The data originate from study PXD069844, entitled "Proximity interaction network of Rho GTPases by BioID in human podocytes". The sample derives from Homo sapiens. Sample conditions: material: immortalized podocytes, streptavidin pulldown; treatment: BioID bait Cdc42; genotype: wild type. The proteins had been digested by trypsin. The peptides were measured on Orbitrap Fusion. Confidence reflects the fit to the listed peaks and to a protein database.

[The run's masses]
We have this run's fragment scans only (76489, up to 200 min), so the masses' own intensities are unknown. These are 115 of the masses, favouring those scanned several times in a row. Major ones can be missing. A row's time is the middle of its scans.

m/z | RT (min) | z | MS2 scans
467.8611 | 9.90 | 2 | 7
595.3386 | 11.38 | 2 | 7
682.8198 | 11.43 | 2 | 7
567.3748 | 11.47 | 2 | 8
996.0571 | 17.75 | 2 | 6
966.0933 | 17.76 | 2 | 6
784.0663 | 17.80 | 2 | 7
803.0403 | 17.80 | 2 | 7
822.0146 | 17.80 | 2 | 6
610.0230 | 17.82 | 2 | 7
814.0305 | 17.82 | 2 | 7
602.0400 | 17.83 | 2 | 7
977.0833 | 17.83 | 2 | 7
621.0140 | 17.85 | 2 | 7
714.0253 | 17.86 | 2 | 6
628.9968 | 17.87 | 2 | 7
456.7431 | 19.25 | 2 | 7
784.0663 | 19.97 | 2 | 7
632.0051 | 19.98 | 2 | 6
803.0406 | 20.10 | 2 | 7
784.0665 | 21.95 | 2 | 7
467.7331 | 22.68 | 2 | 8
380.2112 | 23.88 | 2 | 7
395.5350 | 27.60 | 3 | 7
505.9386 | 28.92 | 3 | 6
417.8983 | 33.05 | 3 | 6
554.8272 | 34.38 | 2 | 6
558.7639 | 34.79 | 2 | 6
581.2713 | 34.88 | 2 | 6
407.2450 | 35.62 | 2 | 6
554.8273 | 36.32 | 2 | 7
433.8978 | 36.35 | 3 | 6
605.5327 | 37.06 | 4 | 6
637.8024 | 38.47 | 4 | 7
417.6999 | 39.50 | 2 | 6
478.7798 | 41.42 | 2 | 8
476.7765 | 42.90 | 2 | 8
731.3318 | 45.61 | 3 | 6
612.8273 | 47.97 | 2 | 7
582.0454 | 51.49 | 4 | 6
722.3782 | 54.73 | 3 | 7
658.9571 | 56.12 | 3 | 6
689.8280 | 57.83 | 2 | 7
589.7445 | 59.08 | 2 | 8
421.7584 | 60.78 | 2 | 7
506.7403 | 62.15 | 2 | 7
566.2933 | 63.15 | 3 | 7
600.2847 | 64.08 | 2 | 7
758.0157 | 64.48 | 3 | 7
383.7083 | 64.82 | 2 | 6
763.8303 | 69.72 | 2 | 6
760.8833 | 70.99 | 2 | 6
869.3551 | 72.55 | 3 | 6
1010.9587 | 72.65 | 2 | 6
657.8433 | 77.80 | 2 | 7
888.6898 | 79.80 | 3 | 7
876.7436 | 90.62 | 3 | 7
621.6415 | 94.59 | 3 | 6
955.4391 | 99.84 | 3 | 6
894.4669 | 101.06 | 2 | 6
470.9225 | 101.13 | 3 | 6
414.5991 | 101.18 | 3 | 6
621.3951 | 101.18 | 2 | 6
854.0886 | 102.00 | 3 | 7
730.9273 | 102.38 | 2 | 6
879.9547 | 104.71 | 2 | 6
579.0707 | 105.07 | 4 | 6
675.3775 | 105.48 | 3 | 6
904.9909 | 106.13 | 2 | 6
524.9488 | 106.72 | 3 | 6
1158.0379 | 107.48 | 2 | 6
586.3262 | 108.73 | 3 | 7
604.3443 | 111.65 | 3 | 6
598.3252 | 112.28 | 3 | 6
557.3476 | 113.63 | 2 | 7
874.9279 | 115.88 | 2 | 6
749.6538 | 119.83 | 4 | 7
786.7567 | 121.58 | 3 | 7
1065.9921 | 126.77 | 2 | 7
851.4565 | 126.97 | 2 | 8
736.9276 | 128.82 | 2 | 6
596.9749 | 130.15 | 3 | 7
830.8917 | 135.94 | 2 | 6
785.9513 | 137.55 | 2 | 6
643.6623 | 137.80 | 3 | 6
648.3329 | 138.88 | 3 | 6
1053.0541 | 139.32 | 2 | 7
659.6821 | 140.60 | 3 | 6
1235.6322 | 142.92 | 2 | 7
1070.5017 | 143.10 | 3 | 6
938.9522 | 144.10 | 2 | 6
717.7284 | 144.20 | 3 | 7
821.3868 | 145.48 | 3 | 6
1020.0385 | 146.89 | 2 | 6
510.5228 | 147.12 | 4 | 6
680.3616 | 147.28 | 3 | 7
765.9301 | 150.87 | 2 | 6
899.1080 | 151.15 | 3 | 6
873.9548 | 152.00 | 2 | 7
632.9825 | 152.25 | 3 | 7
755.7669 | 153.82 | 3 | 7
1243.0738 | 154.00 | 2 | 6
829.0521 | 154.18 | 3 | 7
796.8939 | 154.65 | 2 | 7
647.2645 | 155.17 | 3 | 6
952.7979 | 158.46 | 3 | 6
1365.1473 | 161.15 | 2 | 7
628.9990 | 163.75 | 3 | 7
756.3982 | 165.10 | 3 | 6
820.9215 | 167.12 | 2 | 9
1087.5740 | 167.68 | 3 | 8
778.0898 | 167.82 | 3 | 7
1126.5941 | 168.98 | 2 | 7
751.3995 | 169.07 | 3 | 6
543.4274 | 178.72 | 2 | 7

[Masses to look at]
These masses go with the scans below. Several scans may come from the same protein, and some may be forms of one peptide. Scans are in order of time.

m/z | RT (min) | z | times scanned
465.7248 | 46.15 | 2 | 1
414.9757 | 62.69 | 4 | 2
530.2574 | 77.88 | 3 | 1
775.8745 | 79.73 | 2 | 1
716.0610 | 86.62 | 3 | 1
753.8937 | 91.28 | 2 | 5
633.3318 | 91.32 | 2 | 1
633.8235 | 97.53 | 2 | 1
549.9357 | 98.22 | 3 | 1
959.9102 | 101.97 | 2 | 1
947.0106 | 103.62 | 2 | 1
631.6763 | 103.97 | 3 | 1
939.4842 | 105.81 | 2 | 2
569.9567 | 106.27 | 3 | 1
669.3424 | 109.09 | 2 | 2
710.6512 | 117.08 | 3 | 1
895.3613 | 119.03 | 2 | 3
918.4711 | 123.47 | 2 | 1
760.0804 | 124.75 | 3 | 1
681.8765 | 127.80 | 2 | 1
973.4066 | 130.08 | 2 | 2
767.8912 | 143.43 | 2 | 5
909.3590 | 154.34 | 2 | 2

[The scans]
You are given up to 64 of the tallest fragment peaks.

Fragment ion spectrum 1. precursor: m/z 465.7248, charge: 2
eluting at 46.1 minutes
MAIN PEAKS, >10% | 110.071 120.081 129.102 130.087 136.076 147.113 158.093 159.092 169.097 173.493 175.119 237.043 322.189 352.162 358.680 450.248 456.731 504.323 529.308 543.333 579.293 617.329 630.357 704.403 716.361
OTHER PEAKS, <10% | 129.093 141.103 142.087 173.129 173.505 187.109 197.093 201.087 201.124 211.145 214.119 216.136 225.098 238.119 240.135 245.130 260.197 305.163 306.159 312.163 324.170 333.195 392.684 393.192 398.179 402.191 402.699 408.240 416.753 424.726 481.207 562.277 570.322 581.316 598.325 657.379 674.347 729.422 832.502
Annotation: 175.119 (y1 +R) | 322.189 (y2 +F) | 450.248 (y3 +Q) | 579.293 (y4 +E) | 716.361 (y5 +H) | 358.680 (y5 2+) | 402.191 (y6 2+ +S) | 352.162 (b3 +[+27.9949]-VSH) | 481.207 (b4 +E) | 158.093 (y1-NH3) | 305.163 (y2-NH3) | 393.192 (y6-H2O 2+) | 197.093 (b2-H2O) | 187.109 (a2) | 324.170 (a3) | 225.098 (SH internal) | 110.071 (imm. H) | 120.081 (imm. F)
Proposed peptide: [+27.9949]-VSHEQFR - 85%
From: Serine/threonine-protein kinase PAK 4 (PAK4, O96013) (or a close relative)

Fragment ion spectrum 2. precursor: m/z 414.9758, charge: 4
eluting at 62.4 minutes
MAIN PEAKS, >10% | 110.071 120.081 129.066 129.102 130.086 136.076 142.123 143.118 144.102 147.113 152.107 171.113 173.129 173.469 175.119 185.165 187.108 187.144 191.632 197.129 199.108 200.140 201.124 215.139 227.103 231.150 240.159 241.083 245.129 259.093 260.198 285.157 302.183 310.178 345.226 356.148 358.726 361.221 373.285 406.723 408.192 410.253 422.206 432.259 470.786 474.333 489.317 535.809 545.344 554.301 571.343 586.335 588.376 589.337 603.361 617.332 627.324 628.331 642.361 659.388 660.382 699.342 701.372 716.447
Annotation: 175.119 (y1 +R) | 361.221 (y2 +K[+58.0055]) | 489.317 (y3 +K) | 603.361 (y4 +N) | 302.183 (y4 2+) | 716.447 (y5 +L) | 358.726 (y5 2+) | 215.139 (b2 +LT) | 586.335 (y4-NH3) | 470.786 (y7-H2O 2+) | 197.129 (b2-H2O) | 187.144 (a2) | 356.148 (PEE internal)
Proposed peptide: LTPEEEEILNKK[+58.0055]R - 70%
From: Small ribosomal subunit protein eS8 (RPS8, P62241), if the peptide is right

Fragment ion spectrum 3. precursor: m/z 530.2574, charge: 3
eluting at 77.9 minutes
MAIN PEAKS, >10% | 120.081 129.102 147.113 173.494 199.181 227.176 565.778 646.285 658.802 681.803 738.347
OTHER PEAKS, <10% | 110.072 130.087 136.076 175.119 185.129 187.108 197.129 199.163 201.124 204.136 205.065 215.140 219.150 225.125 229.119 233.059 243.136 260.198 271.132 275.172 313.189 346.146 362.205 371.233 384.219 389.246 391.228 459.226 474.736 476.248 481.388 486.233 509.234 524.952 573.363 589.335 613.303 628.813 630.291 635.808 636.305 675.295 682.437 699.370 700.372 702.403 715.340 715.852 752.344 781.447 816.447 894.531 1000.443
Annotation: 175.119 (y1 +R) | 675.295 (y6) | 509.234 (y9 2+ +AS[+27.9949]R) | 565.778 (y10 2+ +I) | 646.285 (y11 2+ +C[+58.0055]) | 681.803 (y12 2+ +A) | 738.347 (y13 2+ +L) | 227.176 (b2 +LL) | 459.226 (b4 +AC[+58.0055]) | 1000.443 (y9-NH3) | 199.181 (a2) | 185.129 (LA internal) | 205.065 (AC[+58.0055]-CO internal) | 233.059 (AC[+58.0055] internal) | 346.146 (LAC[+58.0055] internal)
Proposed peptide: LLAC[+58.0055]IAS[+27.9949]RPGQC[+58.0055]GR - 85%
From: Small ribosomal subunit protein eS8 (RPS8, P62241)

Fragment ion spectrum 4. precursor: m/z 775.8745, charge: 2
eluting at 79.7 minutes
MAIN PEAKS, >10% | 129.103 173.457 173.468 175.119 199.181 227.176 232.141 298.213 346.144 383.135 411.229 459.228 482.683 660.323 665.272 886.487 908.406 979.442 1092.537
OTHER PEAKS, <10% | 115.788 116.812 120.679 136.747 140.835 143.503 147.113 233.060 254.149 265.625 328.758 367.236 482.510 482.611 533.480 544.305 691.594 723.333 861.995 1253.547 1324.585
Relative to scan 3, this peptide measures about 38.02 Da lighter. The peaks in common include that scan's b2, b4 and y1.
Annotation: 175.119 (y1 +R) | 232.141 (y2 +G) | 383.135 (y3 +C[+47.9847]) | 665.272 (y6 +PGQ) | 908.406 (y8 +SR) | 979.442 (y9 +A) | 1092.537 (y10 +I) | 1253.547 (y11 +C[+58.0055]) | 1324.585 (y12 +A) | 227.176 (b2 +LL) | 298.213 (b3 +A) | 459.228 (b4 +C[+58.0055]) | 886.487 (b8) | 199.181 (a2) | 233.060 (AC[+58.0055] internal) | 346.144 (LAC[+58.0055] internal)
Proposed peptide: LLAC[+58.0055]IASRPGQC[+47.9847]GR - 90%
From: Small ribosomal subunit protein eS8 (RPS8, P62241)

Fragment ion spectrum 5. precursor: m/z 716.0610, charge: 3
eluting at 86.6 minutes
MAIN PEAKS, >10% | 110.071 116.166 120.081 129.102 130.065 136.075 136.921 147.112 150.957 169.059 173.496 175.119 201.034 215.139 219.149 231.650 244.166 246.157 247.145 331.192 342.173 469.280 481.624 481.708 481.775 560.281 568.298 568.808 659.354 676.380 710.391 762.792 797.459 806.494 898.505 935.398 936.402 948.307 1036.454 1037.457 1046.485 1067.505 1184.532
Annotation: 147.112 (y1 +K) | 244.166 (y2 +P) | 469.280 (y5 +PGA) | 797.459 (y8 +SIQ) | 898.505 (y9 +T) | 806.494 (b7) | 568.298 (b10 2+ +PAC[+58.0055]) | 129.102 (y1-H2O) | 231.650 (b4-NH3 2+) | 710.391 (precursor-NH3 3+)
Proposed peptide: RPKPLVDPAC[+58.0055]ITSIQPGAPK - 90%
From: Serine/threonine-protein kinase PAK 4 (PAK4, O96013)

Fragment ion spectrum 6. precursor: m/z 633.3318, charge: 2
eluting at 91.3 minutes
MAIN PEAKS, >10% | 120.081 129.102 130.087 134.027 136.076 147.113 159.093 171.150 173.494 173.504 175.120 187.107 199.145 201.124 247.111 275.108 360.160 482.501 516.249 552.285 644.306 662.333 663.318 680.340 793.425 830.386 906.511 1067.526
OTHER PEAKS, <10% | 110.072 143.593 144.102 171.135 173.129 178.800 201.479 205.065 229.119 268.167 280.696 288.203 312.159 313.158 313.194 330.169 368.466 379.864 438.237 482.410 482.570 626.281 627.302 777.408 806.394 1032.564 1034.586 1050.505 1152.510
Annotation: 147.113 (y1 +K) | 438.237 (y4 +GSF) | 552.285 (y5 +N) | 680.340 (y6 +Q) | 793.425 (y7 +I) | 906.511 (y8 +L) | 1067.526 (y9 +C[+58.0055]) | 199.145 (b2 +VV) | 360.160 (b3 +C[+58.0055]) | 129.102 (y1-H2O) | 130.087 (y1-NH3) | 662.333 (y6-H2O) | 663.318 (y6-NH3) | 1050.505 (y9-NH3) | 171.150 (a2) | 247.111 (C[+58.0055]L-CO internal) | 275.108 (C[+58.0055]L internal) | 516.249 (C[+58.0055]LIQ internal) | 120.081 (imm. F)
Proposed peptide: VVC[+58.0055]LIQNGSFK - 99%
From: Signal recognition particle subunit SRP72 (SRP72, O76094)

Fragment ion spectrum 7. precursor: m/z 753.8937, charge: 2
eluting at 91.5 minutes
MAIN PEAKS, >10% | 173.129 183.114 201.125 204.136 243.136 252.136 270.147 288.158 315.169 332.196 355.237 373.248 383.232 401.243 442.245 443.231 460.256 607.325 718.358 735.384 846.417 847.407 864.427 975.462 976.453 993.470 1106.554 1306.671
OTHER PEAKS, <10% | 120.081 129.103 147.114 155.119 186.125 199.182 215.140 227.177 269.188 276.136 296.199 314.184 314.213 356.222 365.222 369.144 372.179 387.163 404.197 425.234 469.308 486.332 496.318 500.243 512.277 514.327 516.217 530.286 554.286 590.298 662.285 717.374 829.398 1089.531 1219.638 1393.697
Annotation: 147.114 (y1 +K) | 204.136 (y2 +G) | 332.196 (y3 +Q) | 460.256 (y4 +Q) | 607.325 (y5 +F) | 735.384 (y6 +Q) | 864.427 (y7 +E) | 993.470 (y8 +E) | 1106.554 (y9 +L) | 1219.638 (y10 +L) | 1306.671 (y11 +S) | 1393.697 (y12 +S) | 201.125 (b2 +IS) | 288.158 (b3 +S) | 401.243 (b4 +L) | 514.327 (b5 +L) | 129.103 (y1-H2O) | 186.125 (y2-H2O) | 314.184 (y3-H2O) | 315.169 (y3-NH3) | 442.245 (y4-H2O) | 443.231 (y4-NH3) | 590.298 (y5-NH3) | 718.358 (y6-NH3) | 846.417 (y7-H2O) | 847.407 (y7-NH3) | 975.462 (y8-H2O) | 976.453 (y8-NH3) | 1089.531 (y9-NH3) | 183.114 (b2-H2O) | 270.147 (b3-H2O) | 383.232 (b4-H2O) | 496.318 (b5-H2O) | 173.129 (a2) | 373.248 (a4) | 486.332 (a5) | 199.182 (LL-CO internal) | 215.140 (LE-CO internal) | 227.177 (LL internal) | 243.136 (LE internal) | 276.136 (QF internal) | 356.222 (LLE internal) | 372.179 (LEE internal) | 404.197 (QFQ internal) | 120.081 (imm. F)
Proposed peptide: ISSLLEEQFQQGK - 99%
From: Small ribosomal subunit protein eS8 (RPS8, P62241)

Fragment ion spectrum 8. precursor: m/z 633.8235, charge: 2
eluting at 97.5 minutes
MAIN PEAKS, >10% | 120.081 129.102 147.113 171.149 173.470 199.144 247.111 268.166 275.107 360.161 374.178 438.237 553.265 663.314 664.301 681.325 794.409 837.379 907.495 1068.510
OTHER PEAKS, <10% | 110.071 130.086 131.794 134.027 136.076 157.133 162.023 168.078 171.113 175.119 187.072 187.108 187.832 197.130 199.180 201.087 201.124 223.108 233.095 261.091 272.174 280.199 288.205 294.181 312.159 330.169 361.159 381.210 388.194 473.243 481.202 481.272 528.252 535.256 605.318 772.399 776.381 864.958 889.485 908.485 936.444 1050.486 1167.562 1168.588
Against scan 6, this peptide measures about 0.98 Da heavier. Shared peaks include scan 6's b2, b3, y1 and y4. Shifted by that mass: scan 6's y5 to 553.265, y6 to 681.325, y7 to 794.409, y8 to 907.495, y9 to 1068.510.
Annotation: 147.113 (y1 +K) | 294.181 (y2 +F) | 381.210 (y3 +S) | 438.237 (y4 +G) | 553.265 (y5 +N[+0.9840]) | 681.325 (y6 +Q) | 794.409 (y7 +I) | 907.495 (y8 +L) | 1068.510 (y9 +C[+58.0055]) | 1167.562 (y10 +V) | 199.144 (b2 +VV) | 360.161 (b3 +C[+58.0055]) | 473.243 (b4 +L) | 129.102 (y1-H2O) | 130.086 (y1-NH3) | 535.256 (y5-H2O) | 663.314 (y6-H2O) | 664.301 (y6-NH3) | 889.485 (y8-H2O) | 1050.486 (y9-H2O) | 171.149 (a2) | 233.095 (VC[+58.0055]-CO internal) | 247.111 (C[+58.0055]L-CO internal) | 261.091 (VC[+58.0055] internal) | 275.107 (C[+58.0055]L internal) | 374.178 (VC[+58.0055]L internal) | 388.194 (C[+58.0055]LI internal) | 120.081 (imm. F)
Proposed peptide: VVC[+58.0055]LIQN[+0.9840]GSFK - 99%
From: Signal recognition particle subunit SRP72 (SRP72, O76094)

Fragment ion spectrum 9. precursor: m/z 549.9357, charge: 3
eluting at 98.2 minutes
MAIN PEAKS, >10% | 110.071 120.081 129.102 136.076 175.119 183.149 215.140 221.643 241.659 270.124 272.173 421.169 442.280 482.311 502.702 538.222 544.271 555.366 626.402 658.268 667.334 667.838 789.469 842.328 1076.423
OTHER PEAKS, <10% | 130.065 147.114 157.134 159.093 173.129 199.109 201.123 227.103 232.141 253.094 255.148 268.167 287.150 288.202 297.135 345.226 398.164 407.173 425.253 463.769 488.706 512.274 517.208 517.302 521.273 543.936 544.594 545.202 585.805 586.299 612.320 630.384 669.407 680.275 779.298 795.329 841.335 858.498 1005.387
Annotation: 175.119 (y1 +R) | 232.141 (y2 +G) | 345.226 (y3 +L) | 442.280 (y4 +P) | 221.643 (y4 2+) | 555.366 (y5 +L) | 626.402 (y6 +A) | 789.469 (y7 +Y) | 463.769 (y8 2+ +H) | 521.273 (y9 2+ +S[+27.9949]) | 585.805 (y10 2+ +E) | 667.334 (y11 2+ +Y) | 425.253 (y4-NH3) | 512.274 (y9-H2O 2+) | 297.135 (b2-H2O) | 841.335 (b6-H2O) | 421.169 (b6-H2O 2+) | 1005.387 (b7-NH3) | 502.702 (b7-H2O 2+) | 1076.423 (b8-NH3) | 538.222 (b8-H2O 2+) | 287.150 (a2) | 543.936 (precursor-H2O 3+) | 544.271 (precursor-NH3 3+) | 253.094 (S[+27.9949]H internal) | 268.167 (PLG internal) | 545.202 (YES[+27.9949]H internal) | 110.071 (imm. H) | 136.076 (imm. Y) | 159.093 (imm. W) | 667.838 (y11 2+ isotope)
Proposed peptide: QWYES[+27.9949]HYALPLGR - 90%
From: Small ribosomal subunit protein eS8 (RPS8, P62241)

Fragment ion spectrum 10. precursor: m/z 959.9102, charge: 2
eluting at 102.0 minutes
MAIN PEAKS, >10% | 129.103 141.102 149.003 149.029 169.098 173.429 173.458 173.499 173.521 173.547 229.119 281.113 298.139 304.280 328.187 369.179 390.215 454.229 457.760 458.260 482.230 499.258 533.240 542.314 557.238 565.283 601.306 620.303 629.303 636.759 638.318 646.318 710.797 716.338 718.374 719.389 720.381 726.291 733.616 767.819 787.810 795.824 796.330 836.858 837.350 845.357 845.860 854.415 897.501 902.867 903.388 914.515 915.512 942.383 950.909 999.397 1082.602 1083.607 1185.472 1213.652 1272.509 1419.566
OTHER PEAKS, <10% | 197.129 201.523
Annotation: 565.283 (y4) | 726.291 (y5 +C[+58.0055]) | 942.383 (y7 +SE) | 999.397 (y8 +G) | 1185.472 (y9 +W) | 1272.509 (y10 +S) | 636.759 (y10 2+) | 1419.566 (y11 +F) | 795.824 (y13 2+ +GN) | 845.357 (y14 2+ +V) | 902.867 (y15 2+ +D) | 229.119 (b2 +LD) | 328.187 (b3 +V) | 499.258 (b5 +GN) | 646.318 (b6 +F) | 129.103 (y1-H2O) | 482.230 (b5-NH3) | 629.303 (b6-NH3) | 716.338 (b7-NH3) | 950.909 (precursor-NH3 2+) | 796.330 (y13 2+ isotope) | 845.860 (y14 2+ isotope)
Proposed peptide: LDVGNFSWGSEC[+58.0055]C[+58.0055]TRK at M+1 - 99%
From: Small ribosomal subunit protein eS8 (RPS8, P62241)

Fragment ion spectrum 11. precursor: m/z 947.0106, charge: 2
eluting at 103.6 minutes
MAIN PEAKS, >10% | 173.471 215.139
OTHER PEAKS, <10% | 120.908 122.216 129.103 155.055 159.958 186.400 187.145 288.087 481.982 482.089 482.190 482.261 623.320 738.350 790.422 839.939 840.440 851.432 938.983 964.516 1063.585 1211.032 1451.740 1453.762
Annotation: 623.320 (y5) | 738.350 (y6 +D) | 851.432 (y7 +I) | 964.516 (y8 +L) | 1063.585 (y9 +V) | 1451.740 (y12 +NC[+58.0055]I) | 790.422 (y13 2+ +K) | 839.939 (y14 2+ +V) | 215.139 (b2 +TL) | 187.145 (a2) | 840.440 (y14 2+ isotope)
Proposed peptide: TLVKNC[+58.0055]IVLIDSTPYR - 99%
From: Small ribosomal subunit protein eS8 (RPS8, P62241)

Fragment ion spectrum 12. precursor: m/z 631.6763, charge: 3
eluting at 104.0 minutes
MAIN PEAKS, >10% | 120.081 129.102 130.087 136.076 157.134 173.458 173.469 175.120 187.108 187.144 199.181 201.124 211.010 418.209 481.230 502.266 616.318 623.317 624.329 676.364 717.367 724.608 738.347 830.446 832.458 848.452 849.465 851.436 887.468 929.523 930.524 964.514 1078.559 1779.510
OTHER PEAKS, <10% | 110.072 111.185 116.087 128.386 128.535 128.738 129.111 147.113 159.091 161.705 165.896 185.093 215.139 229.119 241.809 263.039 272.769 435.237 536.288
The same neutral mass as scan 11, at another charge and at about the same time. Recurring here: that scan's b2, y5, y6, y7 and y8.
Annotation: 175.120 (y1 +R) | 435.237 (y3 +PY) | 536.288 (y4 +T) | 623.317 (y5 +S) | 738.347 (y6 +D) | 851.436 (y7 +I) | 964.514 (y8 +L) | 215.139 (b2 +TL) | 717.367 (b6) | 830.446 (b7 +I) | 929.523 (b8 +V) | 418.209 (y3-NH3) | 187.144 (a2) | 136.076 (imm. Y) | 930.524 (b8 isotope)
Proposed peptide: TLVKNC[+58.0055]IVLIDSTPYR - 99%
From: Small ribosomal subunit protein eS8 (RPS8, P62241)

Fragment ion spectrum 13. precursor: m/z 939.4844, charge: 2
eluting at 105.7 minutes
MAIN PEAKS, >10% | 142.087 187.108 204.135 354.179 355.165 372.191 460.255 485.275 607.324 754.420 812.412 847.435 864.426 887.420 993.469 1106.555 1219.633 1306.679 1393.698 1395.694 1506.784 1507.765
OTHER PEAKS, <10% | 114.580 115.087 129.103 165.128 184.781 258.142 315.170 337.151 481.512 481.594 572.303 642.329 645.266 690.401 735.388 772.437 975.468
Compared with scan 7, the neutral mass is about 371.18 Da heavier. Recurring here: that scan's y5, y6, y7, y8, y9, y10, y11 and y12. Shifted by that mass: scan 7's b2 to 572.303 (b5 here), b4 to 772.437 (b7 here).
Annotation: 204.135 (y2 +GK) | 460.255 (y4 +QQ) | 607.324 (y5 +F) | 735.388 (y6 +Q) | 864.426 (y7 +E) | 993.469 (y8 +E) | 1106.555 (y9 +L) | 1219.633 (y10 +L) | 1306.679 (y11 +S) | 1393.698 (y12 +S) | 1506.784 (y13 +I) | 372.191 (b3 +NAK[+58.0055]) | 485.275 (b4 +I) | 572.303 (b5 +S) | 772.437 (b7 +SL) | 129.103 (y1-H2O) | 187.108 (y2-NH3) | 315.170 (y3-NH3) | 975.468 (y8-H2O) | 354.179 (b3-H2O) | 355.165 (b3-NH3) | 754.420 (b7-H2O)
Proposed peptide: NAK[+58.0055]ISSLLEEQFQQGK - 70%
From: Small ribosomal subunit protein eS8 (RPS8, P62241), if the peptide is right

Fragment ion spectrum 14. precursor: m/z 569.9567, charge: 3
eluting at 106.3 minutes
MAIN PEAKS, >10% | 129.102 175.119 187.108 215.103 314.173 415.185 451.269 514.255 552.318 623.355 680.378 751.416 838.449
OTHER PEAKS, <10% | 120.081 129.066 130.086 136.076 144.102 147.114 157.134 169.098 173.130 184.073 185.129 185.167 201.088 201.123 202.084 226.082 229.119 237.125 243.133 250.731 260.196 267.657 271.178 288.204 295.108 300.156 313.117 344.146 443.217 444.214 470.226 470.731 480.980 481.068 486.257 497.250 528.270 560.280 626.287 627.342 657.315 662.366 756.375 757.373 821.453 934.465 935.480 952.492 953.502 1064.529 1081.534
Annotation: 175.119 (y1 +R) | 288.204 (y2 +I) | 451.269 (y3 +Y) | 552.318 (y4 +T) | 623.355 (y5 +A) | 680.378 (y6 +G) | 751.416 (y7 +A) | 838.449 (y8 +S) | 952.492 (y9 +N) | 1081.534 (y10 +E) | 215.103 (b2 +VD) | 314.173 (b3 +V) | 443.217 (b4 +E) | 514.255 (b5 +A) | 627.342 (b6 +L) | 756.375 (b7 +E) | 271.178 (y2-NH3) | 267.657 (y4-H2O 2+) | 662.366 (y6-H2O) | 187.108 (a2) | 486.257 (a5) | 129.066 (AG internal) | 157.134 (AL-CO internal) | 184.073 (NS-H2O internal) | 185.129 (AL internal) | 201.088 (EA internal) | 201.123 (VE-CO internal) | 202.084 (NS internal) | 229.119 (VE internal) | 300.156 (VEA internal) | 344.146 (DVE internal) | 415.185 (DVEA internal) | 444.214 (LENS internal) | 136.076 (imm. Y) | 953.502 (y9 isotope)
Proposed peptide: VDVEALENSAGATYIR - 99%
From: Signal recognition particle subunit SRP72 (SRP72, O76094)

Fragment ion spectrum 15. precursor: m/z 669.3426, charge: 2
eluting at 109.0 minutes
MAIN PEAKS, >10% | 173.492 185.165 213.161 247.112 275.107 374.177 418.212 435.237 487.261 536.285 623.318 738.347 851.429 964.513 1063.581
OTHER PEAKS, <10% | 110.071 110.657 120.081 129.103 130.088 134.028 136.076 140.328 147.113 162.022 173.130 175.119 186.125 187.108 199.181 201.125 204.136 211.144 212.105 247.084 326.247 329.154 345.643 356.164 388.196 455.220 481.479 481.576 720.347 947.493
Against scan 11, this peptide measures about 555.34 Da lighter. The peaks in common include scan 11's y5, y6, y7, y8 and y9.
Annotation: 175.119 (y1 +R) | 435.237 (y3 +PY) | 536.285 (y4 +T) | 623.318 (y5 +S) | 738.347 (y6 +D) | 851.429 (y7 +I) | 964.513 (y8 +L) | 1063.581 (y9 +V) | 275.107 (b2 +C[+58.0055]I) | 374.177 (b3 +V) | 487.261 (b4 +L) | 418.212 (y3-NH3) | 947.493 (y8-NH3) | 356.164 (b3-H2O) | 134.028 (a1) | 247.112 (a2) | 185.165 (IV-CO internal) | 213.161 (IV internal) | 326.247 (IVL internal) | 136.076 (imm. Y)
Proposed peptide: C[+58.0055]IVLIDSTPYR - 99%
From: Small ribosomal subunit protein eS8 (RPS8, P62241)

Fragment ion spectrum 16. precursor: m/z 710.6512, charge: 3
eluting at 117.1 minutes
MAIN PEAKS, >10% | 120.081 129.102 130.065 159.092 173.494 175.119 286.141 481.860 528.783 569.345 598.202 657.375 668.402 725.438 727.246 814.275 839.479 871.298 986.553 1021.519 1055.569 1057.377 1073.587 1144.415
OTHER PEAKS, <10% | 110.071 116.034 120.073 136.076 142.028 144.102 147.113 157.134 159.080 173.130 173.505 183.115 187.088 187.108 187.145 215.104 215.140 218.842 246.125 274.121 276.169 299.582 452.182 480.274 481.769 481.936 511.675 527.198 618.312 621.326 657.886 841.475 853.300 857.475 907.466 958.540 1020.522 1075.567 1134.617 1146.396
Annotation: 175.119 (y1 +R) | 276.169 (y2 +T) | 598.202 (y4 +C[+58.0055]C[+58.0055]) | 727.246 (y5 +E) | 814.275 (y6 +S) | 871.298 (y7 +G) | 1057.377 (y8 +W) | 1144.415 (y9 +S) | 569.345 (b5) | 725.438 (b7 +VG) | 839.479 (b8 +N) | 986.553 (b9 +F) | 1073.587 (b10 +S) | 853.300 (y7-H2O) | 1055.569 (b10-H2O) | 528.783 (b10-NH3 2+) | 621.326 (b11-H2O 2+) | 157.134 (a2) | 187.108 (DV-CO internal) | 215.104 (DV internal) | 246.125 (SW-CO internal) | 274.121 (SW internal) | 120.081 (imm. F) | 159.092 (imm. W)
Proposed peptide: ALRLDVGNFSWGSEC[+58.0055]C[+58.0055]TR - 99%
From: Small ribosomal subunit protein eS8 (RPS8, P62241)

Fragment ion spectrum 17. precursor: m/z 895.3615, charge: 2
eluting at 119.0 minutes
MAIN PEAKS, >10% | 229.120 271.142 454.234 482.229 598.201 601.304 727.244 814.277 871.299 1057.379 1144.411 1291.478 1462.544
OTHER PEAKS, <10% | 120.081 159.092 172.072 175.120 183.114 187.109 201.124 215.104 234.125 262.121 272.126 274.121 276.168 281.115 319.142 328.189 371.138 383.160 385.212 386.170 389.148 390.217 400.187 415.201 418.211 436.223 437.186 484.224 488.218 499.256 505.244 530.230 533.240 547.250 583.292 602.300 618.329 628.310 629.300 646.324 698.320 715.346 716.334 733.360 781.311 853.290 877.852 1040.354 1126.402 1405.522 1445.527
Relative to scan 16, the neutral mass is about 340.22 Da lighter. The peaks in common include that scan's y1, y2, y4, y5, y6, y7, y8 and y9. Shifted by that mass: scan 16's b5 to 229.120 (b2 here), b7 to 385.212 (b4 here), b8 to 499.256 (b5 here), b9 to 646.324 (b6 here), b10 to 733.360 (b7 here).
Annotation: 175.120 (y1 +R) | 276.168 (y2 +T) | 437.186 (y3 +C[+58.0055]) | 598.201 (y4 +C[+58.0055]) | 727.244 (y5 +E) | 814.277 (y6 +S) | 871.299 (y7 +G) | 1057.379 (y8 +W) | 1144.411 (y9 +S) | 1291.478 (y10 +F) | 1405.522 (y11 +N) | 1462.544 (y12 +G) | 781.311 (y13 2+ +V) | 229.120 (b2 +LD) | 328.189 (b3 +V) | 385.212 (b4 +G) | 499.256 (b5 +N) | 646.324 (b6 +F) | 733.360 (b7 +S) | 853.290 (y7-H2O) | 1040.354 (y8-NH3) | 1126.402 (y9-H2O) | 1445.527 (y12-NH3) | 482.229 (b5-NH3) | 628.310 (b6-H2O) | 629.300 (b6-NH3) | 715.346 (b7-H2O) | 716.334 (b7-NH3) | 201.124 (a2) | 618.329 (a6) | 172.072 (GN internal) | 187.109 (DV-CO internal) | 215.104 (DV internal) | 234.125 (NF-CO internal) | 262.121 (NF internal) | 271.142 (VGN internal) | 272.126 (DVG internal) | 274.121 (SW internal) | 319.142 (GNF internal) | 386.170 (DVGN internal) | 418.211 (VGNF internal) | 120.081 (imm. F) | 159.092 (imm. W)
Proposed peptide: LDVGNFSWGSEC[+58.0055]C[+58.0055]TR - 99%
From: Small ribosomal subunit protein eS8 (RPS8, P62241)

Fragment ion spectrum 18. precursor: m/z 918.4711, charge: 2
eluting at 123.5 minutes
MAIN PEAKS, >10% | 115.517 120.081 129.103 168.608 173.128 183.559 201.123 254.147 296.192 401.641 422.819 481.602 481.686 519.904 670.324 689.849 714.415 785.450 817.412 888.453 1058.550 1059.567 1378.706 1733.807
Annotation: 714.415 (y6) | 785.450 (y7 +A) | 1378.706 (y11) | 689.849 (y11 2+) | 201.123 (b2 +SL) | 173.128 (a2)
Proposed peptide: SLVGTPYWM[+15.9949]APELISR - 90%
From: Serine/threonine-protein kinase PAK 4 (PAK4, O96013)

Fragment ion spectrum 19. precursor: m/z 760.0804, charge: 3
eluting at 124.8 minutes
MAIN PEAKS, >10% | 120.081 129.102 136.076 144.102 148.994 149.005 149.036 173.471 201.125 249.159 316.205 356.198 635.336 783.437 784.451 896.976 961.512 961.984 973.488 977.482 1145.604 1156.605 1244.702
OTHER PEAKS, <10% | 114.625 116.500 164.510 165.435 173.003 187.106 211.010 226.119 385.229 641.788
Annotation: none made
Proposed peptide: none found

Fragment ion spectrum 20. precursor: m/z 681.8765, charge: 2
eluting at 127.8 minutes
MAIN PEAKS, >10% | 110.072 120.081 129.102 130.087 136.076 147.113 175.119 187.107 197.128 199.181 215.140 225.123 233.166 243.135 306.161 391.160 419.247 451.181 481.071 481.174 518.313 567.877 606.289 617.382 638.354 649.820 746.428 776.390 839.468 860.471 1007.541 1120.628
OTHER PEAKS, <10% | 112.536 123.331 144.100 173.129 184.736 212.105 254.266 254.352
Annotation: 175.119 (y1 +R) | 306.161 (y2 +M) | 419.247 (y3 +I) | 518.313 (y4 +V) | 617.382 (y5 +V) | 746.428 (y6 +E) | 860.471 (y7 +N) | 1007.541 (y8 +F) | 1120.628 (y9 +L) | 243.135 (b2 +EL) | 225.123 (b2-H2O) | 215.140 (a2) | 391.160 (FNE internal) | 120.081 (imm. F)
Proposed peptide: ELLFNEVVIMR - 99%
From: Serine/threonine-protein kinase PAK 4 (PAK4, O96013) (or a close relative)

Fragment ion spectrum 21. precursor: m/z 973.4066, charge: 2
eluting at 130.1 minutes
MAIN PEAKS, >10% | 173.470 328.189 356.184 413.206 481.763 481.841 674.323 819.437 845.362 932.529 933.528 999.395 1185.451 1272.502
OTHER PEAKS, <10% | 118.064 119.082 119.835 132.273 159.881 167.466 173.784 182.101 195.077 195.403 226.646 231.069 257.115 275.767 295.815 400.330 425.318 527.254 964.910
Annotation: 999.395 (y8) | 1185.451 (y9 +W) | 1272.502 (y10 +S) | 845.362 (y14 2+) | 257.115 (b2 +[+27.9949]-LD) | 356.184 (b3 +V) | 413.206 (b4 +G) | 527.254 (b5 +N) | 674.323 (b6 +F) | 328.189 (a3) | 964.910 (precursor-NH3 2+)
Proposed peptide: [+27.9949]-LDVGNFSWGSEC[+58.0055]C[+58.0055]TRK - 40%
From: Small ribosomal subunit protein eS8 (RPS8, P62241), if the peptide is right

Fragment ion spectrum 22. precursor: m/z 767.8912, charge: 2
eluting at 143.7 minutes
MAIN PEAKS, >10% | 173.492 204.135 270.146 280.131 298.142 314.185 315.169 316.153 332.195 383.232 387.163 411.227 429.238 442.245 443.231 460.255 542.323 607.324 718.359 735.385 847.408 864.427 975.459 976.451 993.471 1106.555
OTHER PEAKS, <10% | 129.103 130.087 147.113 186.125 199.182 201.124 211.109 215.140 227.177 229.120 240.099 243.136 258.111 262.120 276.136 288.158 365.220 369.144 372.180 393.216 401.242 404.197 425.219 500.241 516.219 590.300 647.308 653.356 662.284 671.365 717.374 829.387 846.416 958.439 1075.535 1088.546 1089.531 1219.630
Compared with scan 7, the neutral mass is about 28.00 Da heavier. The peaks in common include scan 7's y3, y4, y5, y6, y7, y8, y9 and y10. Moved by the same mass: scan 7's b2 to 229.120, b3 to 316.153, b4 to 429.238, b5 to 542.323.
Annotation: 147.113 (y1 +K) | 204.135 (y2 +G) | 332.195 (y3 +Q) | 460.255 (y4 +Q) | 607.324 (y5 +F) | 735.385 (y6 +Q) | 864.427 (y7 +E) | 993.471 (y8 +E) | 1106.555 (y9 +L) | 1219.630 (y10 +L) | 229.120 (b2 +[+27.9949]-IS) | 316.153 (b3 +S) | 429.238 (b4 +L) | 542.323 (b5 +L) | 671.365 (b6 +E) | 1075.535 (b9 +EQF) | 129.103 (y1-H2O) | 130.087 (y1-NH3) | 186.125 (y2-H2O) | 314.185 (y3-H2O) | 315.169 (y3-NH3) | 442.245 (y4-H2O) | 443.231 (y4-NH3) | 590.300 (y5-NH3) | 718.359 (y6-NH3) | 846.416 (y7-H2O) | 847.408 (y7-NH3) | 975.459 (y8-H2O) | 976.451 (y8-NH3) | 1088.546 (y9-H2O) | 1089.531 (y9-NH3) | 211.109 (b2-H2O) | 298.142 (b3-H2O) | 411.227 (b4-H2O) | 653.356 (b6-H2O) | 201.124 (a2) | 288.158 (a3) | 401.242 (a4) | 199.182 (LL-CO internal) | 215.140 (LE-CO internal) | 227.177 (LL internal) | 240.099 (EQ-H2O internal) | 243.136 (LE internal) | 258.111 (EQ internal) | 276.136 (QF internal) | 372.180 (LEE internal) | 404.197 (QFQ internal) | 500.241 (LEEQ internal)
Proposed peptide: [+27.9949]-ISSLLEEQFQQGK - 90%
From: Small ribosomal subunit protein eS8 (RPS8, P62241)

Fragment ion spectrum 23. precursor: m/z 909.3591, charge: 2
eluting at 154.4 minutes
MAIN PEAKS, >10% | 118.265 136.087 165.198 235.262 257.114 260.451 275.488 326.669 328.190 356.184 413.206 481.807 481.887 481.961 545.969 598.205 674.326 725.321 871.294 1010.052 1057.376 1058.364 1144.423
Relative to scan 17, the neutral mass is about 28.00 Da heavier. Recurring here: that scan's y4, y7, y8 and y9. Shifted by that mass: that scan's b2 to 257.114, b3 to 356.184, b4 to 413.206, b6 to 674.326.
Annotation: 598.205 (y4) | 871.294 (y7 +GSE) | 1057.376 (y8 +W) | 1144.423 (y9 +S) | 257.114 (b2 +[+27.9949]-LD) | 356.184 (b3 +V) | 413.206 (b4 +G) | 674.326 (b6 +NF) | 328.190 (a3)
Proposed peptide: [+27.9949]-LDVGNFSWGSEC[+58.0055]C[+58.0055]TR - 90%
From: Small ribosomal subunit protein eS8 (RPS8, P62241)

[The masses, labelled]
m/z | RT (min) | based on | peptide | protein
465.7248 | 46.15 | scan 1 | [+27.9949]-VSHEQFR | PAK4 (or a close relative)
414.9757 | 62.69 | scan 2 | LTPEEEEILNKK[+58.0055]R (uncertain) | RPS8, if the peptide is right
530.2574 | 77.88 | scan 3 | LLAC[+58.0055]IAS[+27.9949]RPGQC[+58.0055]GR | RPS8
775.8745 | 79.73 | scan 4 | LLAC[+58.0055]IASRPGQC[+47.9847]GR | RPS8
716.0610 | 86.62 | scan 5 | RPKPLVDPAC[+58.0055]ITSIQPGAPK | PAK4
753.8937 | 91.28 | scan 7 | ISSLLEEQFQQGK | RPS8
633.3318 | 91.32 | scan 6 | VVC[+58.0055]LIQNGSFK | SRP72
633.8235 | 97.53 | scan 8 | VVC[+58.0055]LIQN[+0.9840]GSFK | SRP72
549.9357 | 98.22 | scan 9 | QWYES[+27.9949]HYALPLGR | RPS8
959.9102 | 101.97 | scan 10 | LDVGNFSWGSEC[+58.0055]C[+58.0055]TRK at M+1 | RPS8
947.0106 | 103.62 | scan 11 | TLVKNC[+58.0055]IVLIDSTPYR | RPS8
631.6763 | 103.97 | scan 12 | TLVKNC[+58.0055]IVLIDSTPYR | RPS8
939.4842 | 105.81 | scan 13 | NAK[+58.0055]ISSLLEEQFQQGK (uncertain) | RPS8, if the peptide is right
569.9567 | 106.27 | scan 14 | VDVEALENSAGATYIR | SRP72
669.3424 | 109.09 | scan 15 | C[+58.0055]IVLIDSTPYR | RPS8
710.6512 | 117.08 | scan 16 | ALRLDVGNFSWGSEC[+58.0055]C[+58.0055]TR | RPS8
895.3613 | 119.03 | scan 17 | LDVGNFSWGSEC[+58.0055]C[+58.0055]TR | RPS8
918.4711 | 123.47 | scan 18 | SLVGTPYWM[+15.9949]APELISR | PAK4
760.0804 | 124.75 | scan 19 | not assigned | -
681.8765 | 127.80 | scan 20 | ELLFNEVVIMR | PAK4 (or a close relative)
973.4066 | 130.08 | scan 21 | [+27.9949]-LDVGNFSWGSEC[+58.0055]C[+58.0055]TRK (only a guess) | RPS8, if the peptide is right
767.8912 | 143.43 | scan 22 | [+27.9949]-ISSLLEEQFQQGK | RPS8
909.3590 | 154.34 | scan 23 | [+27.9949]-LDVGNFSWGSEC[+58.0055]C[+58.0055]TR | RPS8

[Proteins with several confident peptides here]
- Scans 1, 5, 18 and 20: 4 peptides of Serine/threonine-protein kinase PAK 4 (PAK4, O96013). These scans cover residues 49-68, 299-305, 361-371 and 474-489 of its 591 residues. 2 of the peptides could also come from a close relative.
- Scans 3, 4, 7, 9, 10, 11, 12, 15, 16, 17, 22 and 23: 8 peptides of Small ribosomal subunit protein eS8 (RPS8, P62241). These scans cover residues 57-75, 95-123 and 158-184 of its 208 residues. Scans 2, 13 and 21 may belong here too.
- Scans 6, 8 and 14: 2 peptides of Signal recognition particle subunit SRP72 (SRP72, O76094). These scans cover residues 52-62 and 516-531 of its 671 residues.